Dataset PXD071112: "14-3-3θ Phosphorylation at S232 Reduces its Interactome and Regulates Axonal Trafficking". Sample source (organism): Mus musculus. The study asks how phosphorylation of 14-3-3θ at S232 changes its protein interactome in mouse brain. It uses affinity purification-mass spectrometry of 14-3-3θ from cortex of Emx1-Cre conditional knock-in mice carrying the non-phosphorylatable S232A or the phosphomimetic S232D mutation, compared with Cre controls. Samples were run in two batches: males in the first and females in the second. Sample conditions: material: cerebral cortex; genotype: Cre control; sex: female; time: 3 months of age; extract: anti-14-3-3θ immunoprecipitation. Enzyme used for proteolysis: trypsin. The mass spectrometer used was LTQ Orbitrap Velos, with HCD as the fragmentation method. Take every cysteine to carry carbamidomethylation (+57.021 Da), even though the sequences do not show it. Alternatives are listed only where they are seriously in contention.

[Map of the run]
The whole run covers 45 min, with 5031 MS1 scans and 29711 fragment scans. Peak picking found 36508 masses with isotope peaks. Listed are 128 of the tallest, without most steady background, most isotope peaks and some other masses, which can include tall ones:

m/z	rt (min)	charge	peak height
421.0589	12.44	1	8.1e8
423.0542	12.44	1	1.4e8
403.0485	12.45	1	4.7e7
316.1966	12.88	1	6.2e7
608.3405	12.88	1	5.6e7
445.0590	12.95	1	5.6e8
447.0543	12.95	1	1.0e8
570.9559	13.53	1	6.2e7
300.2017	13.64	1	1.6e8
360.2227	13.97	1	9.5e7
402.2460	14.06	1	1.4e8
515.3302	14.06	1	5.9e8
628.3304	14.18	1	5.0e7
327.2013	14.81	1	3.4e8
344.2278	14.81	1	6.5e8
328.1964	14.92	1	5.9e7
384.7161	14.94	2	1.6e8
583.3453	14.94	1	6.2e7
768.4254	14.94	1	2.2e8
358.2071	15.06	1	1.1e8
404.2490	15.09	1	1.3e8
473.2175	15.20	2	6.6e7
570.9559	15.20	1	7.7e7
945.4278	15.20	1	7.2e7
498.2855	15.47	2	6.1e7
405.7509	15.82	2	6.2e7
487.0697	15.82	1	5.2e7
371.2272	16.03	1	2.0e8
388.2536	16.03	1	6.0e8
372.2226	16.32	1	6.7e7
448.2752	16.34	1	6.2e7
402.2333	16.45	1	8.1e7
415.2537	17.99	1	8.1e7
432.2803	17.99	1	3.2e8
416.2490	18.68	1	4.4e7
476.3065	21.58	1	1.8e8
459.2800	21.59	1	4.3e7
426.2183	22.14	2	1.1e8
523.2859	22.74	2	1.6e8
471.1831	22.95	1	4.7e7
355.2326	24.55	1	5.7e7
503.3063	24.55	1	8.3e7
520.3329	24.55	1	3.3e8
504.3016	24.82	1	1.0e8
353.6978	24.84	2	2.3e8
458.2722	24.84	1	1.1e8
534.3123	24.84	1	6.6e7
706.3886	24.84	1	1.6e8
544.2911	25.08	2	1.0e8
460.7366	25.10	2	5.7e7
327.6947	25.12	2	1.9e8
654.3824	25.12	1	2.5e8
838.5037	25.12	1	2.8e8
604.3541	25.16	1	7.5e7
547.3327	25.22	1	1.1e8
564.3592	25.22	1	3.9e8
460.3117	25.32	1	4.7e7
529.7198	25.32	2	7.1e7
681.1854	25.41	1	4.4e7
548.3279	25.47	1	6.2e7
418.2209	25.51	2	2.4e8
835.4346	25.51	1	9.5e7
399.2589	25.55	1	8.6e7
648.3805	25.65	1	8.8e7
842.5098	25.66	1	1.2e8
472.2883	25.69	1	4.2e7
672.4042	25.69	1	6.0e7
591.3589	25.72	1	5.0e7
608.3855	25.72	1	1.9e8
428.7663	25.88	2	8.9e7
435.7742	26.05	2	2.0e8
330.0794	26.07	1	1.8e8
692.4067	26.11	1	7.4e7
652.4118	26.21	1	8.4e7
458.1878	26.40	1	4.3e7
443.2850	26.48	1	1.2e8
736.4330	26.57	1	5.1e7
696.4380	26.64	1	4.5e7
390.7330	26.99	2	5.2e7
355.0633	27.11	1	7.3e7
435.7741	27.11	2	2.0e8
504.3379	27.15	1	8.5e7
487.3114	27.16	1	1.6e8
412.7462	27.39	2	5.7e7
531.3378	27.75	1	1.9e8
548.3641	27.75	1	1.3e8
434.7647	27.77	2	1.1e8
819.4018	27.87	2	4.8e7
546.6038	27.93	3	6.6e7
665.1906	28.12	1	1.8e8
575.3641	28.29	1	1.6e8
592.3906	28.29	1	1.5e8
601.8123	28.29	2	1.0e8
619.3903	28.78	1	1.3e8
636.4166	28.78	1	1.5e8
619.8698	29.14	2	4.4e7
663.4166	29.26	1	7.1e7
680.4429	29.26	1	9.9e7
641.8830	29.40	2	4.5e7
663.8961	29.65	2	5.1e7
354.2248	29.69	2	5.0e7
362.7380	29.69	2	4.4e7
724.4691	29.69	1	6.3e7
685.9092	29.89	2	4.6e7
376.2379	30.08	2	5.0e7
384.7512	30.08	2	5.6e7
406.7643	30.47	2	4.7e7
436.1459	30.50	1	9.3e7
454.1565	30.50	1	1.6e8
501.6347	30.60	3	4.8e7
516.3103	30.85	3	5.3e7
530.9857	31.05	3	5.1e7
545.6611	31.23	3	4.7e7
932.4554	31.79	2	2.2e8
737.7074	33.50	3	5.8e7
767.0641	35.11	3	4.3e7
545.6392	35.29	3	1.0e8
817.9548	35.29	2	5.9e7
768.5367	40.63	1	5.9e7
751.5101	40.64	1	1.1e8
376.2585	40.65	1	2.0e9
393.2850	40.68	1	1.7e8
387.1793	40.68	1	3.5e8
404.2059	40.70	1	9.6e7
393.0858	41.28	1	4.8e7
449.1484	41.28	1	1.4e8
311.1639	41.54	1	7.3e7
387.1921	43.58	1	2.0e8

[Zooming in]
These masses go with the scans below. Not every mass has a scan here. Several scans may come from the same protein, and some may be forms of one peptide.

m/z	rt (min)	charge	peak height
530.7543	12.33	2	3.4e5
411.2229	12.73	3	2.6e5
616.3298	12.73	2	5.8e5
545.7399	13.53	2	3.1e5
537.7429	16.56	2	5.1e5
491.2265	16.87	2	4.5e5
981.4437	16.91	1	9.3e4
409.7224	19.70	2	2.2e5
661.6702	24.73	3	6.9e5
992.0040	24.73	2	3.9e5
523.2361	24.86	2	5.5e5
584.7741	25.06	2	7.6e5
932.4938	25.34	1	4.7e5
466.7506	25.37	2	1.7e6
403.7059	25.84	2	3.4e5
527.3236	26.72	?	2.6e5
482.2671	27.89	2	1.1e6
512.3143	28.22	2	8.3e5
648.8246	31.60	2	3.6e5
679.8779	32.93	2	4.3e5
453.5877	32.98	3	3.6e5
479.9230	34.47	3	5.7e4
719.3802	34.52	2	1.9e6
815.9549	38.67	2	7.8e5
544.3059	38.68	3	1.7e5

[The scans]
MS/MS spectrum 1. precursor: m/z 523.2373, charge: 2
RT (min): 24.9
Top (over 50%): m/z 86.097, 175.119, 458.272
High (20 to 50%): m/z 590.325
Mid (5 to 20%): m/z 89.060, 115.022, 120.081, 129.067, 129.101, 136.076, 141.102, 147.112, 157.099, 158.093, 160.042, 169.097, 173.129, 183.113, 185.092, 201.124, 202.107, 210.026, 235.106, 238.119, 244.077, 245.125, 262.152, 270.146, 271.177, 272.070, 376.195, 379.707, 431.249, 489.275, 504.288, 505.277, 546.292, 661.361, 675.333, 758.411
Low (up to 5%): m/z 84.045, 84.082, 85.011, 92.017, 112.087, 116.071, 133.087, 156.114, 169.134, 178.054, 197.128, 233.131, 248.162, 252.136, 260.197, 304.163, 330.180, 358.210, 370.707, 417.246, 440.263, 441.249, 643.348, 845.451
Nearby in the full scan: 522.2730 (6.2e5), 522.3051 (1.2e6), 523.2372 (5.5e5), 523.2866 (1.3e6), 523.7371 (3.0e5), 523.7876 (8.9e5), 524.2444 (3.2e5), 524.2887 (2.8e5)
First choice: (pyro)-QCVEEIER (0.99)
Protein: Breakpoint cluster region protein (Bcr, Q6PAJ1)
Ions assigned: a(1) at 84.045; immonium L/I at 86.097; immonium R-NH3 at 112.087; y(1)-NH3 at 158.093; y(1) at 175.119; a(2) at 244.077; b(2) at 272.070; y(2) at 304.163; y(3) at 417.246; y(4) at 546.292; y(5) at 675.333
Apparently also in the isolation window: LSSPATLNSR, 2+, precursor 523.29. Ions: b(2) at 201.124; y(2) at 262.152; y(3) at 376.195; y(5) at 590.325; y(6) at 661.361; y(8) at 845.451

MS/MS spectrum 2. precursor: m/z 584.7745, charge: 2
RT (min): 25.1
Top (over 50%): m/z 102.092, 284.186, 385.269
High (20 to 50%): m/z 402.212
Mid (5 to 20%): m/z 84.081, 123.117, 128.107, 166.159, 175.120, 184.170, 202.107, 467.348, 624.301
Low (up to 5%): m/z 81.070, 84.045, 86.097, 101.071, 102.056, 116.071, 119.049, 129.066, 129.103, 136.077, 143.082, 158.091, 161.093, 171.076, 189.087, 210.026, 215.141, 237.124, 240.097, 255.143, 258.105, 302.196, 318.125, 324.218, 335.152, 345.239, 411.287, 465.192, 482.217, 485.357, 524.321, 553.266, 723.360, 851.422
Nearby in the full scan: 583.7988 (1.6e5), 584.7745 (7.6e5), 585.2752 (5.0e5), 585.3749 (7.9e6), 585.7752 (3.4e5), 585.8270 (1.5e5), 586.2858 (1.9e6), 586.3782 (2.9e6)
First choice: STEQVAAFCR (0.90)
Protein: Rho guanine nucleotide exchange factor TIAM1 (Tiam1, Q60610)
Ions assigned: immonium E-H2O at 84.045; immonium Q at 101.071; immonium E at 102.056; y(1)-NH3 at 158.091; a(2) at 161.093; b(2)-H2O at 171.076; y(1) at 175.120; b(2) at 189.087; b(3) at 318.125; y(2) at 335.152; y(3)-NH3 at 465.192; y(3) at 482.217; y(5) at 624.301; y(6) at 723.360; y(7) at 851.422

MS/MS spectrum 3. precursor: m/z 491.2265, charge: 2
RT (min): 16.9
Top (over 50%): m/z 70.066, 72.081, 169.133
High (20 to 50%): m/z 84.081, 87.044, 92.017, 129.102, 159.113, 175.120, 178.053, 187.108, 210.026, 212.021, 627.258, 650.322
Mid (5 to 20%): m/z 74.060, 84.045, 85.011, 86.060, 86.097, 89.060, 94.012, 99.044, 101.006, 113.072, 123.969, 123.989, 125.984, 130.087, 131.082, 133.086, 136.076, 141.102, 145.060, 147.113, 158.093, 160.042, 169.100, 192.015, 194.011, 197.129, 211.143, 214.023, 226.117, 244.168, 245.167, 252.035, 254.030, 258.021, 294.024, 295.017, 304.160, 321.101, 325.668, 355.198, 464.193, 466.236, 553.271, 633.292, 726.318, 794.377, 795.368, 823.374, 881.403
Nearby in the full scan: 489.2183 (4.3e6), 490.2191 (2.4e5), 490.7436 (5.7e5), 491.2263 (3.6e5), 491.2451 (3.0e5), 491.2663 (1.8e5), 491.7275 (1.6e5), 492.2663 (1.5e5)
First choice: GTPVYCER (0.99)
Protein: Jouberin (Ahi1, Q8K3E5)
Ions assigned: immonium P at 70.066; immonium V at 72.081; immonium T at 74.060; immonium E-H2O at 84.045; a(2) at 131.082; immonium Y at 136.076; y(1)-NH3 at 158.093; y(1) at 175.120; y(2) at 304.160; b(4) at 355.198; y(3) at 464.193; y(4) at 627.258; y(5) at 726.318; y(6) at 823.374

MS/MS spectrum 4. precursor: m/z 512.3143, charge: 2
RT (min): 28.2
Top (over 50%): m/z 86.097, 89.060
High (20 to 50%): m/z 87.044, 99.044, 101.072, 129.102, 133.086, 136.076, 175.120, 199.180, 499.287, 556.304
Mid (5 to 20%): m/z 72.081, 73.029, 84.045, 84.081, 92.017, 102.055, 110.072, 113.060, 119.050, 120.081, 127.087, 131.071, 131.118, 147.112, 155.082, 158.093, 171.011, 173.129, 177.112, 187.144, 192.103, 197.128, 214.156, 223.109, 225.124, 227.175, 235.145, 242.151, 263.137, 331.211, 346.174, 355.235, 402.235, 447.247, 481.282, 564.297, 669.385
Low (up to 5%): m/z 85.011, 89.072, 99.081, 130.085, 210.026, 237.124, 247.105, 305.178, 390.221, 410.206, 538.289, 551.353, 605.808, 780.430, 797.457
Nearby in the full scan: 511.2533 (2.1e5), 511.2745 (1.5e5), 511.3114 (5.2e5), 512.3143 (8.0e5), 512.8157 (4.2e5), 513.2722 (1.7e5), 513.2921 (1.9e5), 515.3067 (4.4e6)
First choice: ILQLGPPGTK (0.99)
Protein: Isoform 2 of Ankyrin-2 (Ank2, Q8C8R3-2)
Ions assigned: immonium Q-NH3 at 84.045; immonium K-NH3 at 84.081; immonium L/I at 86.097; immonium Q at 101.072; y(1)-H2O at 129.102; y(1)-NH3 at 130.085; y(1) at 147.112; a(2) at 199.180; b(2) at 227.175; y(3) at 305.178; b(3) at 355.235; y(8)-H2O 2+ at 390.221; y(4) at 402.235; y(5)-H2O at 481.282; y(5) at 499.287; y(6)-H2O at 538.289; y(6) at 556.304; y(7) at 669.385; y(8)-NH3 at 780.430; y(8) at 797.457

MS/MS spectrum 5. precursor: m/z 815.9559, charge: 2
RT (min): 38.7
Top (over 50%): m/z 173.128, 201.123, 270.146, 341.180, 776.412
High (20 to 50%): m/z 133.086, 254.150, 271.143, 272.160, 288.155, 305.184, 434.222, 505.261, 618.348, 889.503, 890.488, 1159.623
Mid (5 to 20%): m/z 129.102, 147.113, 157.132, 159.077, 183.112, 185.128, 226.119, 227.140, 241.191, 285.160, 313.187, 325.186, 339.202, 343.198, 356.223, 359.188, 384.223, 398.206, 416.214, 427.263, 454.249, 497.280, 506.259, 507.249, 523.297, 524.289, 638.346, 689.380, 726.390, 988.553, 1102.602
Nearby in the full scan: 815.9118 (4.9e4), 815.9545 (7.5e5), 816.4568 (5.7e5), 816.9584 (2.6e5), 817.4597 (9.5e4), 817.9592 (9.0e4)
First choice: SLSALGNVISALAEGTK (0.99)
Protein: Kinesin heavy chain isoform 5C (Kif5c, P28738) (or a close relative)
Ions assigned: y(1)-H2O at 129.102; y(1) at 147.113; internal AL-CO at 157.132; internal SA at 159.077; a(2) at 173.128; b(2)-H2O at 183.112; internal AL at 185.128; b(2) at 201.123; internal LSA-H2O at 254.150; b(3)-H2O at 270.146; internal LSA at 272.160; b(3) at 288.155; y(3) at 305.184; b(4)-H2O at 341.180; internal SALA at 343.198; b(4) at 359.188; internal LGNV at 384.223; y(4)-H2O at 416.214; y(4) at 434.222; y(5) at 505.261; y(6) at 618.348; y(7) at 689.380; y(8) at 776.412; y(9) at 889.503; y(10) at 988.553; y(11) at 1102.602; y(12) at 1159.623

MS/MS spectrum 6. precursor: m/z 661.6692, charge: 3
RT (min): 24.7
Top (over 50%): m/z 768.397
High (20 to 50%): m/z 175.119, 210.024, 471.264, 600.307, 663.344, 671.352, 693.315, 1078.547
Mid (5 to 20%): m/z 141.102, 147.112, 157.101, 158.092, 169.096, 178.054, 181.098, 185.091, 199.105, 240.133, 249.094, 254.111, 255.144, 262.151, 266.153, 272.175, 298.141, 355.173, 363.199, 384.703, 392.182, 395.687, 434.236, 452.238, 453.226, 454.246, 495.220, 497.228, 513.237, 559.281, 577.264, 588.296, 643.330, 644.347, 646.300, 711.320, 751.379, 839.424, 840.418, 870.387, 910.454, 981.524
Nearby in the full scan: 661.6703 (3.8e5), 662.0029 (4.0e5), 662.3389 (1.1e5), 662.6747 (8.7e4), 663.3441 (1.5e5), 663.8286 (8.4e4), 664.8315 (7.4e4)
First choice: GPSPSSPTPPPAAAPAEQAPR (0.99)
Protein: Glucocorticoid-induced transcript 1 protein (Glcci1, Q8K3I9)
Ions assigned: internal PA-CO at 141.102; y(1)-NH3 at 158.092; internal PA at 169.096; y(1) at 175.119; internal PT-H2O at 181.098; internal PS at 185.091; internal PT at 199.105; internal PAA at 240.133; y(2)-NH3 at 255.144; y(2) at 272.175; internal PAE at 298.141; y(7) 2+ at 384.703; internal PPPAA at 434.236; y(4)-NH3 at 454.246; y(4) at 471.264; b(6)-H2O at 495.220; b(6) at 513.237; y(5) at 600.307; y(6) at 671.352; b(8)-H2O at 693.315; b(8) at 711.320; y(7)-NH3 at 751.379; y(7) at 768.397; y(8) at 839.424; y(10) at 981.524; y(11) at 1078.547

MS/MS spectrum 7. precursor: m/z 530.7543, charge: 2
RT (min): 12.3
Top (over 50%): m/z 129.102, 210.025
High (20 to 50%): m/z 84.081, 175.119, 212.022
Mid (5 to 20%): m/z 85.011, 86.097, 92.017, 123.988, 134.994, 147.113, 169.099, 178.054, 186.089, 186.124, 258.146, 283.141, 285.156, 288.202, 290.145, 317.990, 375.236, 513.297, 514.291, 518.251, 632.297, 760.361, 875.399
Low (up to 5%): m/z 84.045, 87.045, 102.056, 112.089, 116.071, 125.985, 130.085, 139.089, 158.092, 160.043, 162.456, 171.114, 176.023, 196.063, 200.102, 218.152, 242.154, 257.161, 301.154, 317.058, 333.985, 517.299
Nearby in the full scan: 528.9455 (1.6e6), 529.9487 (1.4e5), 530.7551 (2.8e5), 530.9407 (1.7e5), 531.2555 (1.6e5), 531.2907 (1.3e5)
First choice: GKDQNVEDR (0.99)
Protein: Jouberin (Ahi1, Q8K3E5)
Ions assigned: immonium E-H2O at 84.045; immonium K-NH3 at 84.081; immonium E at 102.056; immonium R-NH3 at 112.089; y(1)-NH3 at 158.092; b(2)-NH3 at 169.099; y(1) at 175.119; b(2) at 186.124; b(3)-H2O at 283.141; y(2) at 290.145; b(3) at 301.154; y(4) at 518.251; y(5) at 632.297; y(6) at 760.361; y(7) at 875.399

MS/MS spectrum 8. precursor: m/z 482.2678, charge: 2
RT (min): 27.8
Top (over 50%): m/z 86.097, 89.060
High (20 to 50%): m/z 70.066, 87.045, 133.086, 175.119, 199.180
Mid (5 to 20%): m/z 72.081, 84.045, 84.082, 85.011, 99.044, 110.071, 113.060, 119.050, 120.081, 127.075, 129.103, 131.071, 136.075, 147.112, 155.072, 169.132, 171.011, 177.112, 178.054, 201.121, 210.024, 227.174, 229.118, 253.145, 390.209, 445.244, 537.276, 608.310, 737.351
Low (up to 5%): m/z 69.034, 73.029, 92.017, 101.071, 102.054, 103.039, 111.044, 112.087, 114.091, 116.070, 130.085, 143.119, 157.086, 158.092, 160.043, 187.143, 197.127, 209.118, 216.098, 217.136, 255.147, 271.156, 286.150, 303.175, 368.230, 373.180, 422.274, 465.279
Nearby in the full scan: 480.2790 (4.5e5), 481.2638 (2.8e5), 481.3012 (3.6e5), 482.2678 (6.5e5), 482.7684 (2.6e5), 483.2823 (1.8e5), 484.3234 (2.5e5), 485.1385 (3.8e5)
First choice: LIEAFSQR (0.99)
Protein: IQ motif and SEC7 domain-containing protein 1 (Iqsec1, Q8R0S2) (or a close relative)
Ions assigned: immonium E-H2O at 84.045; immonium L/I at 86.097; immonium Q at 101.071; immonium E at 102.054; immonium R-NH3 at 112.087; immonium F at 120.081; y(1)-NH3 at 158.092; y(1) at 175.119; a(2) at 199.180; b(2) at 227.174; y(2)-NH3 at 286.150; y(2) at 303.175; y(3)-NH3 at 373.180; y(3) at 390.209; y(4) at 537.276; y(5) at 608.310; y(6) at 737.351

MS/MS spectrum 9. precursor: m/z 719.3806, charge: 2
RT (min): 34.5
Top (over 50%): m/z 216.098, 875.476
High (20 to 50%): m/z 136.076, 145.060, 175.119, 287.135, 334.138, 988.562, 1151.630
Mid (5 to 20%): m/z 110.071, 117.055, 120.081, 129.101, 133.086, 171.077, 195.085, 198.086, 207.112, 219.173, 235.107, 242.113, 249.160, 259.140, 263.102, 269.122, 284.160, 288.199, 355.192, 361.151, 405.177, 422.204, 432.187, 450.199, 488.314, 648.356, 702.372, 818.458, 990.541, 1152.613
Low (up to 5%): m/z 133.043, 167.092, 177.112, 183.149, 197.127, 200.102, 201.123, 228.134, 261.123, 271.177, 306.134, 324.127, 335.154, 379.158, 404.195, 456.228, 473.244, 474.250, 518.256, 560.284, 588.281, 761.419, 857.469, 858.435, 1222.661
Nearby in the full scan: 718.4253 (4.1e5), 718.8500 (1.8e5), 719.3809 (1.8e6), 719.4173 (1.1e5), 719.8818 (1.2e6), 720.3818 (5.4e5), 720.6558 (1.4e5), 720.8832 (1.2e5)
First choice: SGAAYIGGICSLLR (0.99)
Protein: Disintegrin and metalloproteinase domain-containing protein 22 (Adam22, Q9R1V6)
Ions assigned: immonium C(cam) at 133.043; immonium Y at 136.076; b(2) at 145.060; y(1) at 175.119; b(3)-H2O at 198.086; internal GAA at 200.102; internal SL at 201.123; internal AY-CO at 207.112; b(3) at 216.098; internal IGG at 228.134; internal AY at 235.107; a(4) at 259.140; b(4)-H2O at 269.122; y(2)-NH3 at 271.177; b(4) at 287.135; y(2) at 288.199; internal ICS at 361.151; a(5) at 422.204; b(5)-H2O at 432.187; b(5) at 450.199; y(4) at 488.314; y(5) at 648.356; y(7) at 818.458; y(8)-H2O at 857.469; y(8) at 875.476; y(9) at 988.562; y(10) at 1151.630; y(11) at 1222.661

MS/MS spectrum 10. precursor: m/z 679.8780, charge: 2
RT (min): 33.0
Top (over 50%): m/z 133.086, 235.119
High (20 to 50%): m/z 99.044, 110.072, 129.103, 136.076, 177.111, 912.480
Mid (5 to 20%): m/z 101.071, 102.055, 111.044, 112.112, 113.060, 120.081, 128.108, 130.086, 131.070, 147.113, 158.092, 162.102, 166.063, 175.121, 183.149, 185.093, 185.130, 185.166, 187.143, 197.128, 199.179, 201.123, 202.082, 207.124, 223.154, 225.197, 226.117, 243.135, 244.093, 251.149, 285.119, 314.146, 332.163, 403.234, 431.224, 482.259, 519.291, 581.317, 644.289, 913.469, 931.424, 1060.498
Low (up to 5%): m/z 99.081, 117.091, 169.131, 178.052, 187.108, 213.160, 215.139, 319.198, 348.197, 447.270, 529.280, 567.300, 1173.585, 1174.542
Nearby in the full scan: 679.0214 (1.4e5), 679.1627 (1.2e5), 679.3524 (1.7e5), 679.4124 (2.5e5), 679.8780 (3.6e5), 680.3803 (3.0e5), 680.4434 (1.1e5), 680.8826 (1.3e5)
First choice: VLPHPSFVYTAK (0.90)
Protein: Jouberin (Ahi1, Q8K3E5)
Ions assigned: immonium H at 110.072; immonium F at 120.081; y(1)-H2O at 129.103; y(1)-NH3 at 130.086; immonium Y at 136.076; y(1) at 147.113; a(2) at 185.166; y(2)-NH3 at 201.123; b(2) at 213.160; y(3) at 319.198; b(4) at 447.270; y(4) at 482.259; y(8) at 912.480

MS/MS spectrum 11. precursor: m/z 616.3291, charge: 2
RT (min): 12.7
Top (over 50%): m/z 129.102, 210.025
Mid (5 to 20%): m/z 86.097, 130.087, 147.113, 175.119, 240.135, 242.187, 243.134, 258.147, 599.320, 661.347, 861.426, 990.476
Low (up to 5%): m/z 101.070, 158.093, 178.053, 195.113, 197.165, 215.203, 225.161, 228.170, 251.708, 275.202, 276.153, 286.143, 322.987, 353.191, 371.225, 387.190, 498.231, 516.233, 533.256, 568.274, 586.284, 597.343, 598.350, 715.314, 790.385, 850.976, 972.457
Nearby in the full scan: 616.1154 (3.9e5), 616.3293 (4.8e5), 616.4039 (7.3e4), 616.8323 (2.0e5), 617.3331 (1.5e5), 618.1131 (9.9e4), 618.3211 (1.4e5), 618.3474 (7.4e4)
First choice: LKEAEKQEEK (0.99)
Protein: SLIT-ROBO Rho GTPase-activating protein 3 (Srgap3, Q812A2) (or a close relative)
Ions assigned: immonium L/I at 86.097; immonium Q at 101.070; y(1)-H2O at 129.102; y(1)-NH3 at 130.087; y(1) at 147.113; b(2)-NH3 at 225.161; b(2) at 242.187; y(2)-H2O at 258.147; y(2) at 276.153; b(3) at 371.225; y(3)-H2O at 387.190; y(4)-NH3 at 516.233; y(4) at 533.256; y(5) at 661.347; y(6) at 790.385; y(7) at 861.426; y(8)-H2O at 972.457; y(8) at 990.476

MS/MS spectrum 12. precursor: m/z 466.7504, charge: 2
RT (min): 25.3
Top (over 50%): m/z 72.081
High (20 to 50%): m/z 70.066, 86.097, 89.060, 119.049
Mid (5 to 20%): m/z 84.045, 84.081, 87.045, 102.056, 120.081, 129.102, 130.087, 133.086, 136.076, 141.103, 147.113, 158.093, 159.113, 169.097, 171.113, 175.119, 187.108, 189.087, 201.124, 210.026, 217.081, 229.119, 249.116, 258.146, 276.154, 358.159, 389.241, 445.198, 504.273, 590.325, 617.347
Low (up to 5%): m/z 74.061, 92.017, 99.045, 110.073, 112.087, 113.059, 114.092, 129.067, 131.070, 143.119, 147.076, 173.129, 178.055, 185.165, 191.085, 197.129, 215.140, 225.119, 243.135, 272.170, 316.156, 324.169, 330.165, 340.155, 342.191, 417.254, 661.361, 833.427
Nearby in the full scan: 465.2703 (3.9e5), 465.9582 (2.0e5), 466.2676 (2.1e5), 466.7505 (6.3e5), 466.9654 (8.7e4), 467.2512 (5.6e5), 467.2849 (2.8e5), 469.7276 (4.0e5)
First choice: VSELDLEK (0.99)
Protein: Breakpoint cluster region protein (Bcr, Q6PAJ1)
Ions assigned: immonium V at 72.081; immonium E-H2O at 84.045; immonium K-NH3 at 84.081; immonium L/I at 86.097; immonium E at 102.056; y(1)-H2O at 129.102; y(1)-NH3 at 130.087; y(1) at 147.113; a(2) at 159.113; b(2)-H2O at 169.097; b(2) at 187.108; y(2)-H2O at 258.146; y(2) at 276.154; b(3) at 316.156; internal SEL at 330.165; internal ELD at 358.159; y(3) at 389.241; y(4) at 504.273; y(5) at 617.347; y(7) at 833.427

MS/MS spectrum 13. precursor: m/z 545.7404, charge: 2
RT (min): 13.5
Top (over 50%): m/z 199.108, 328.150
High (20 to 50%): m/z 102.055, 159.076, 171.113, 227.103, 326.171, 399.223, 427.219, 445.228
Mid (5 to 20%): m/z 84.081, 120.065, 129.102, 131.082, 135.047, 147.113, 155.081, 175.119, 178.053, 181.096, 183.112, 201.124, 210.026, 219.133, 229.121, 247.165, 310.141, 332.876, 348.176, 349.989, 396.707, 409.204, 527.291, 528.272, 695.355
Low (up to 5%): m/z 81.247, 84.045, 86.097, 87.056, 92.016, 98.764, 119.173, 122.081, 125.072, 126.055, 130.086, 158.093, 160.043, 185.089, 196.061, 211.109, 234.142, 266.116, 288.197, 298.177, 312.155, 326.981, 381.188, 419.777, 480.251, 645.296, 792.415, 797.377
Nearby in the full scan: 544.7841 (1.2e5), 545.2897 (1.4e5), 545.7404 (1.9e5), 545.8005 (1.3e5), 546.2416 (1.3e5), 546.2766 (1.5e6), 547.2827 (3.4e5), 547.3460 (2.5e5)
First choice: SAASETYM(ox)SK (0.90)
Protein: SLIT-ROBO Rho GTPase-activating protein 3 (Srgap3, Q812A2)
Ions assigned: immonium E-H2O at 84.045; immonium K-NH3 at 84.081; immonium E at 102.055; y(1)-H2O at 129.102; y(1)-NH3 at 130.086; a(2) at 131.082; y(1) at 147.113; b(2) at 159.076; y(2) at 234.142; y(3) at 381.188; y(5) at 645.296

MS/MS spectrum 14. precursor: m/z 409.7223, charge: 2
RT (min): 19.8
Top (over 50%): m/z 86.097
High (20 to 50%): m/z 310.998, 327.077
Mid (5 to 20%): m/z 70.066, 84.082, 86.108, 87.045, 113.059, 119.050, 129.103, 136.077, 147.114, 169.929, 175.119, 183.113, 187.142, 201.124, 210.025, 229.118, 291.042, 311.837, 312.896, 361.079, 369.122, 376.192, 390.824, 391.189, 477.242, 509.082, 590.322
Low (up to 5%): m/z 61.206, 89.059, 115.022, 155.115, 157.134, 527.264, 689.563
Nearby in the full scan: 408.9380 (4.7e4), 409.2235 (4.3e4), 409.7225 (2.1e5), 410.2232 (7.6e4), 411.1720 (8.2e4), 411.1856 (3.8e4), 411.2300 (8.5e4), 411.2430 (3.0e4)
First choice: LDLTSNR (0.90)
Protein: Leucine-rich repeat and fibronectin type-III domain-containing protein 4 (Lrfn4, Q80XU8) (or a close relative)
Ions assigned: immonium L/I at 86.097; y(1) at 175.119; a(2) at 201.124; b(2) at 229.118; y(3) at 376.192; y(4) at 477.242; y(5) at 590.322

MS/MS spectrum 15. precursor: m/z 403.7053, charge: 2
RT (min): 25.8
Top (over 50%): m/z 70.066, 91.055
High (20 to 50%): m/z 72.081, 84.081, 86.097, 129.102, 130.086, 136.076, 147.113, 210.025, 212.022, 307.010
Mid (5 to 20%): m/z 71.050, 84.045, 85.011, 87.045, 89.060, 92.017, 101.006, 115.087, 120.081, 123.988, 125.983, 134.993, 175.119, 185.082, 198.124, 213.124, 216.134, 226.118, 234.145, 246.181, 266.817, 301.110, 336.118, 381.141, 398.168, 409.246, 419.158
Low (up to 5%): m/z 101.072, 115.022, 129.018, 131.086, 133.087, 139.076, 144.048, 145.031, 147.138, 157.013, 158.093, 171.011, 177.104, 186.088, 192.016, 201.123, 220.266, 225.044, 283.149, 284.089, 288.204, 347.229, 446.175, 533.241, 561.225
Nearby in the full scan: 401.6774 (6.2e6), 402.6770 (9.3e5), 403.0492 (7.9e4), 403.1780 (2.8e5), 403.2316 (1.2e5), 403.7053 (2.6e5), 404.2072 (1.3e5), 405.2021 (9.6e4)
First choice: PQGDYVK (0.90)
Protein: Disintegrin and metalloproteinase domain-containing protein 22 (Adam22, Q9R1V6)
Ions assigned: immonium P at 70.066; immonium V at 72.081; immonium Q-NH3 at 84.045; immonium K-NH3 at 84.081; immonium Q at 101.072; y(1)-H2O at 129.102; y(1)-NH3 at 130.086; immonium Y at 136.076; y(1) at 147.113; a(2) at 198.124; b(2) at 226.118; y(2) at 246.181; internal GDY at 336.118; b(4)-NH3 at 381.141; b(4) at 398.168; y(3) at 409.246; b(5) at 561.225

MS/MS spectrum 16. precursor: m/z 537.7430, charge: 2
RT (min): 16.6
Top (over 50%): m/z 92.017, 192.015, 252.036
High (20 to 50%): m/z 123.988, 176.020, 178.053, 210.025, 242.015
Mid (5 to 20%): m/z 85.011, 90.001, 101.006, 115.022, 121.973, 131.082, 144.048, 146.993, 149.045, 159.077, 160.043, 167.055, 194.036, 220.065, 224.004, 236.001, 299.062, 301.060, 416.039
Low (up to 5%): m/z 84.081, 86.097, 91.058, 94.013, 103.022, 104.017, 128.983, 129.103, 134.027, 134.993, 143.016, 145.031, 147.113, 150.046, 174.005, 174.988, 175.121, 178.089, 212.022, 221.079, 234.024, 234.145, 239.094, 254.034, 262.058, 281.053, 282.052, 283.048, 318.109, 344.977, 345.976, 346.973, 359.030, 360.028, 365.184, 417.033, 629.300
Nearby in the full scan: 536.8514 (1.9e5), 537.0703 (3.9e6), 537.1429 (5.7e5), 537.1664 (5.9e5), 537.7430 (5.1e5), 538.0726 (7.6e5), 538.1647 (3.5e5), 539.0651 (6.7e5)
Relative to scan 13, this peptide measures about 15.99 Da lighter. Shared peaks include that scan's b(2), y(1) and y(2). Shifted by that mass: scan 13's y(3) to 365.184, y(5) to 629.300.
First choice: SAASETYMSK (0.90)
Protein: SLIT-ROBO Rho GTPase-activating protein 3 (Srgap3, Q812A2)
Ions assigned: immonium K-NH3 at 84.081; y(1)-H2O at 129.103; a(2) at 131.082; y(1) at 147.113; b(2) at 159.077; y(2) at 234.145; y(3) at 365.184; y(5) at 629.300

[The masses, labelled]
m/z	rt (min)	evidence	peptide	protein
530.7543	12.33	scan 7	GKDQNVEDR	Ahi1
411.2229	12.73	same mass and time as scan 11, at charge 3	LKEAEKQEEK	Srgap3 (or a close relative)
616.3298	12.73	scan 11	LKEAEKQEEK	Srgap3 (or a close relative)
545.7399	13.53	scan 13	SAASETYM(ox)SK	Srgap3
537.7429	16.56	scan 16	SAASETYMSK	Srgap3
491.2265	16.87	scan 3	GTPVYCER	Ahi1
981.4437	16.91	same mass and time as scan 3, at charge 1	GTPVYCER	Ahi1
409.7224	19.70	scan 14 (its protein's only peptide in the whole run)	LDLTSNR	Lrfn4 (or a close relative) (rests on one peptide)
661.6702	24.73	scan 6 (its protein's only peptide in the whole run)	GPSPSSPTPPPAAAPAEQAPR	Glcci1 (rests on one peptide)
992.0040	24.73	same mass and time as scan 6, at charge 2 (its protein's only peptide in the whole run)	GPSPSSPTPPPAAAPAEQAPR	Glcci1 (rests on one peptide)
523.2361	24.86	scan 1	(pyro)-QCVEEIER	Bcr
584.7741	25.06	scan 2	STEQVAAFCR	Tiam1
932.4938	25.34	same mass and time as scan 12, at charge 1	VSELDLEK	Bcr
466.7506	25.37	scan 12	VSELDLEK	Bcr
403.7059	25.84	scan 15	PQGDYVK	Adam22
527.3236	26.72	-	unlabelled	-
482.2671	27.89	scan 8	LIEAFSQR	Iqsec1 (or a close relative)
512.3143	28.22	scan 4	ILQLGPPGTK	Ank2
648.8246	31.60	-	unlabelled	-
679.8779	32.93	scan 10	VLPHPSFVYTAK	Ahi1
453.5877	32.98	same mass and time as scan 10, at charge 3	VLPHPSFVYTAK	Ahi1
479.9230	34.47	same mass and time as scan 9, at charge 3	SGAAYIGGICSLLR	Adam22
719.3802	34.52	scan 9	SGAAYIGGICSLLR	Adam22
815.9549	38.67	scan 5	SLSALGNVISALAEGTK	Kif5c (or a close relative)
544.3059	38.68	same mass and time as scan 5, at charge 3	SLSALGNVISALAEGTK	Kif5c (or a close relative)

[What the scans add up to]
- Scans 1 and 12: 2 peptides of Breakpoint cluster region protein (Bcr, Q6PAJ1). These scans cover residues 486-493 and 1072-1079 of its 1270 residues.
- Scans 3, 7 and 10: 3 peptides of Jouberin (Ahi1, Q8K3E5). These scans cover residues 408-415, 543-554 and 1017-1025 of its 1047 residues.
- Scans 9 and 15: 2 peptides of Disintegrin and metalloproteinase domain-containing protein 22 (Adam22, Q9R1V6). These scans cover residues 338-351 and 768-774 of its 904 residues.
- Scans 11, 13 and 16: 2 peptides of SLIT-ROBO Rho GTPase-activating protein 3 (Srgap3, Q812A2). These scans cover residues 181-190 and 413-422 of its 1099 residues. 1 of the peptides could also come from a close relative.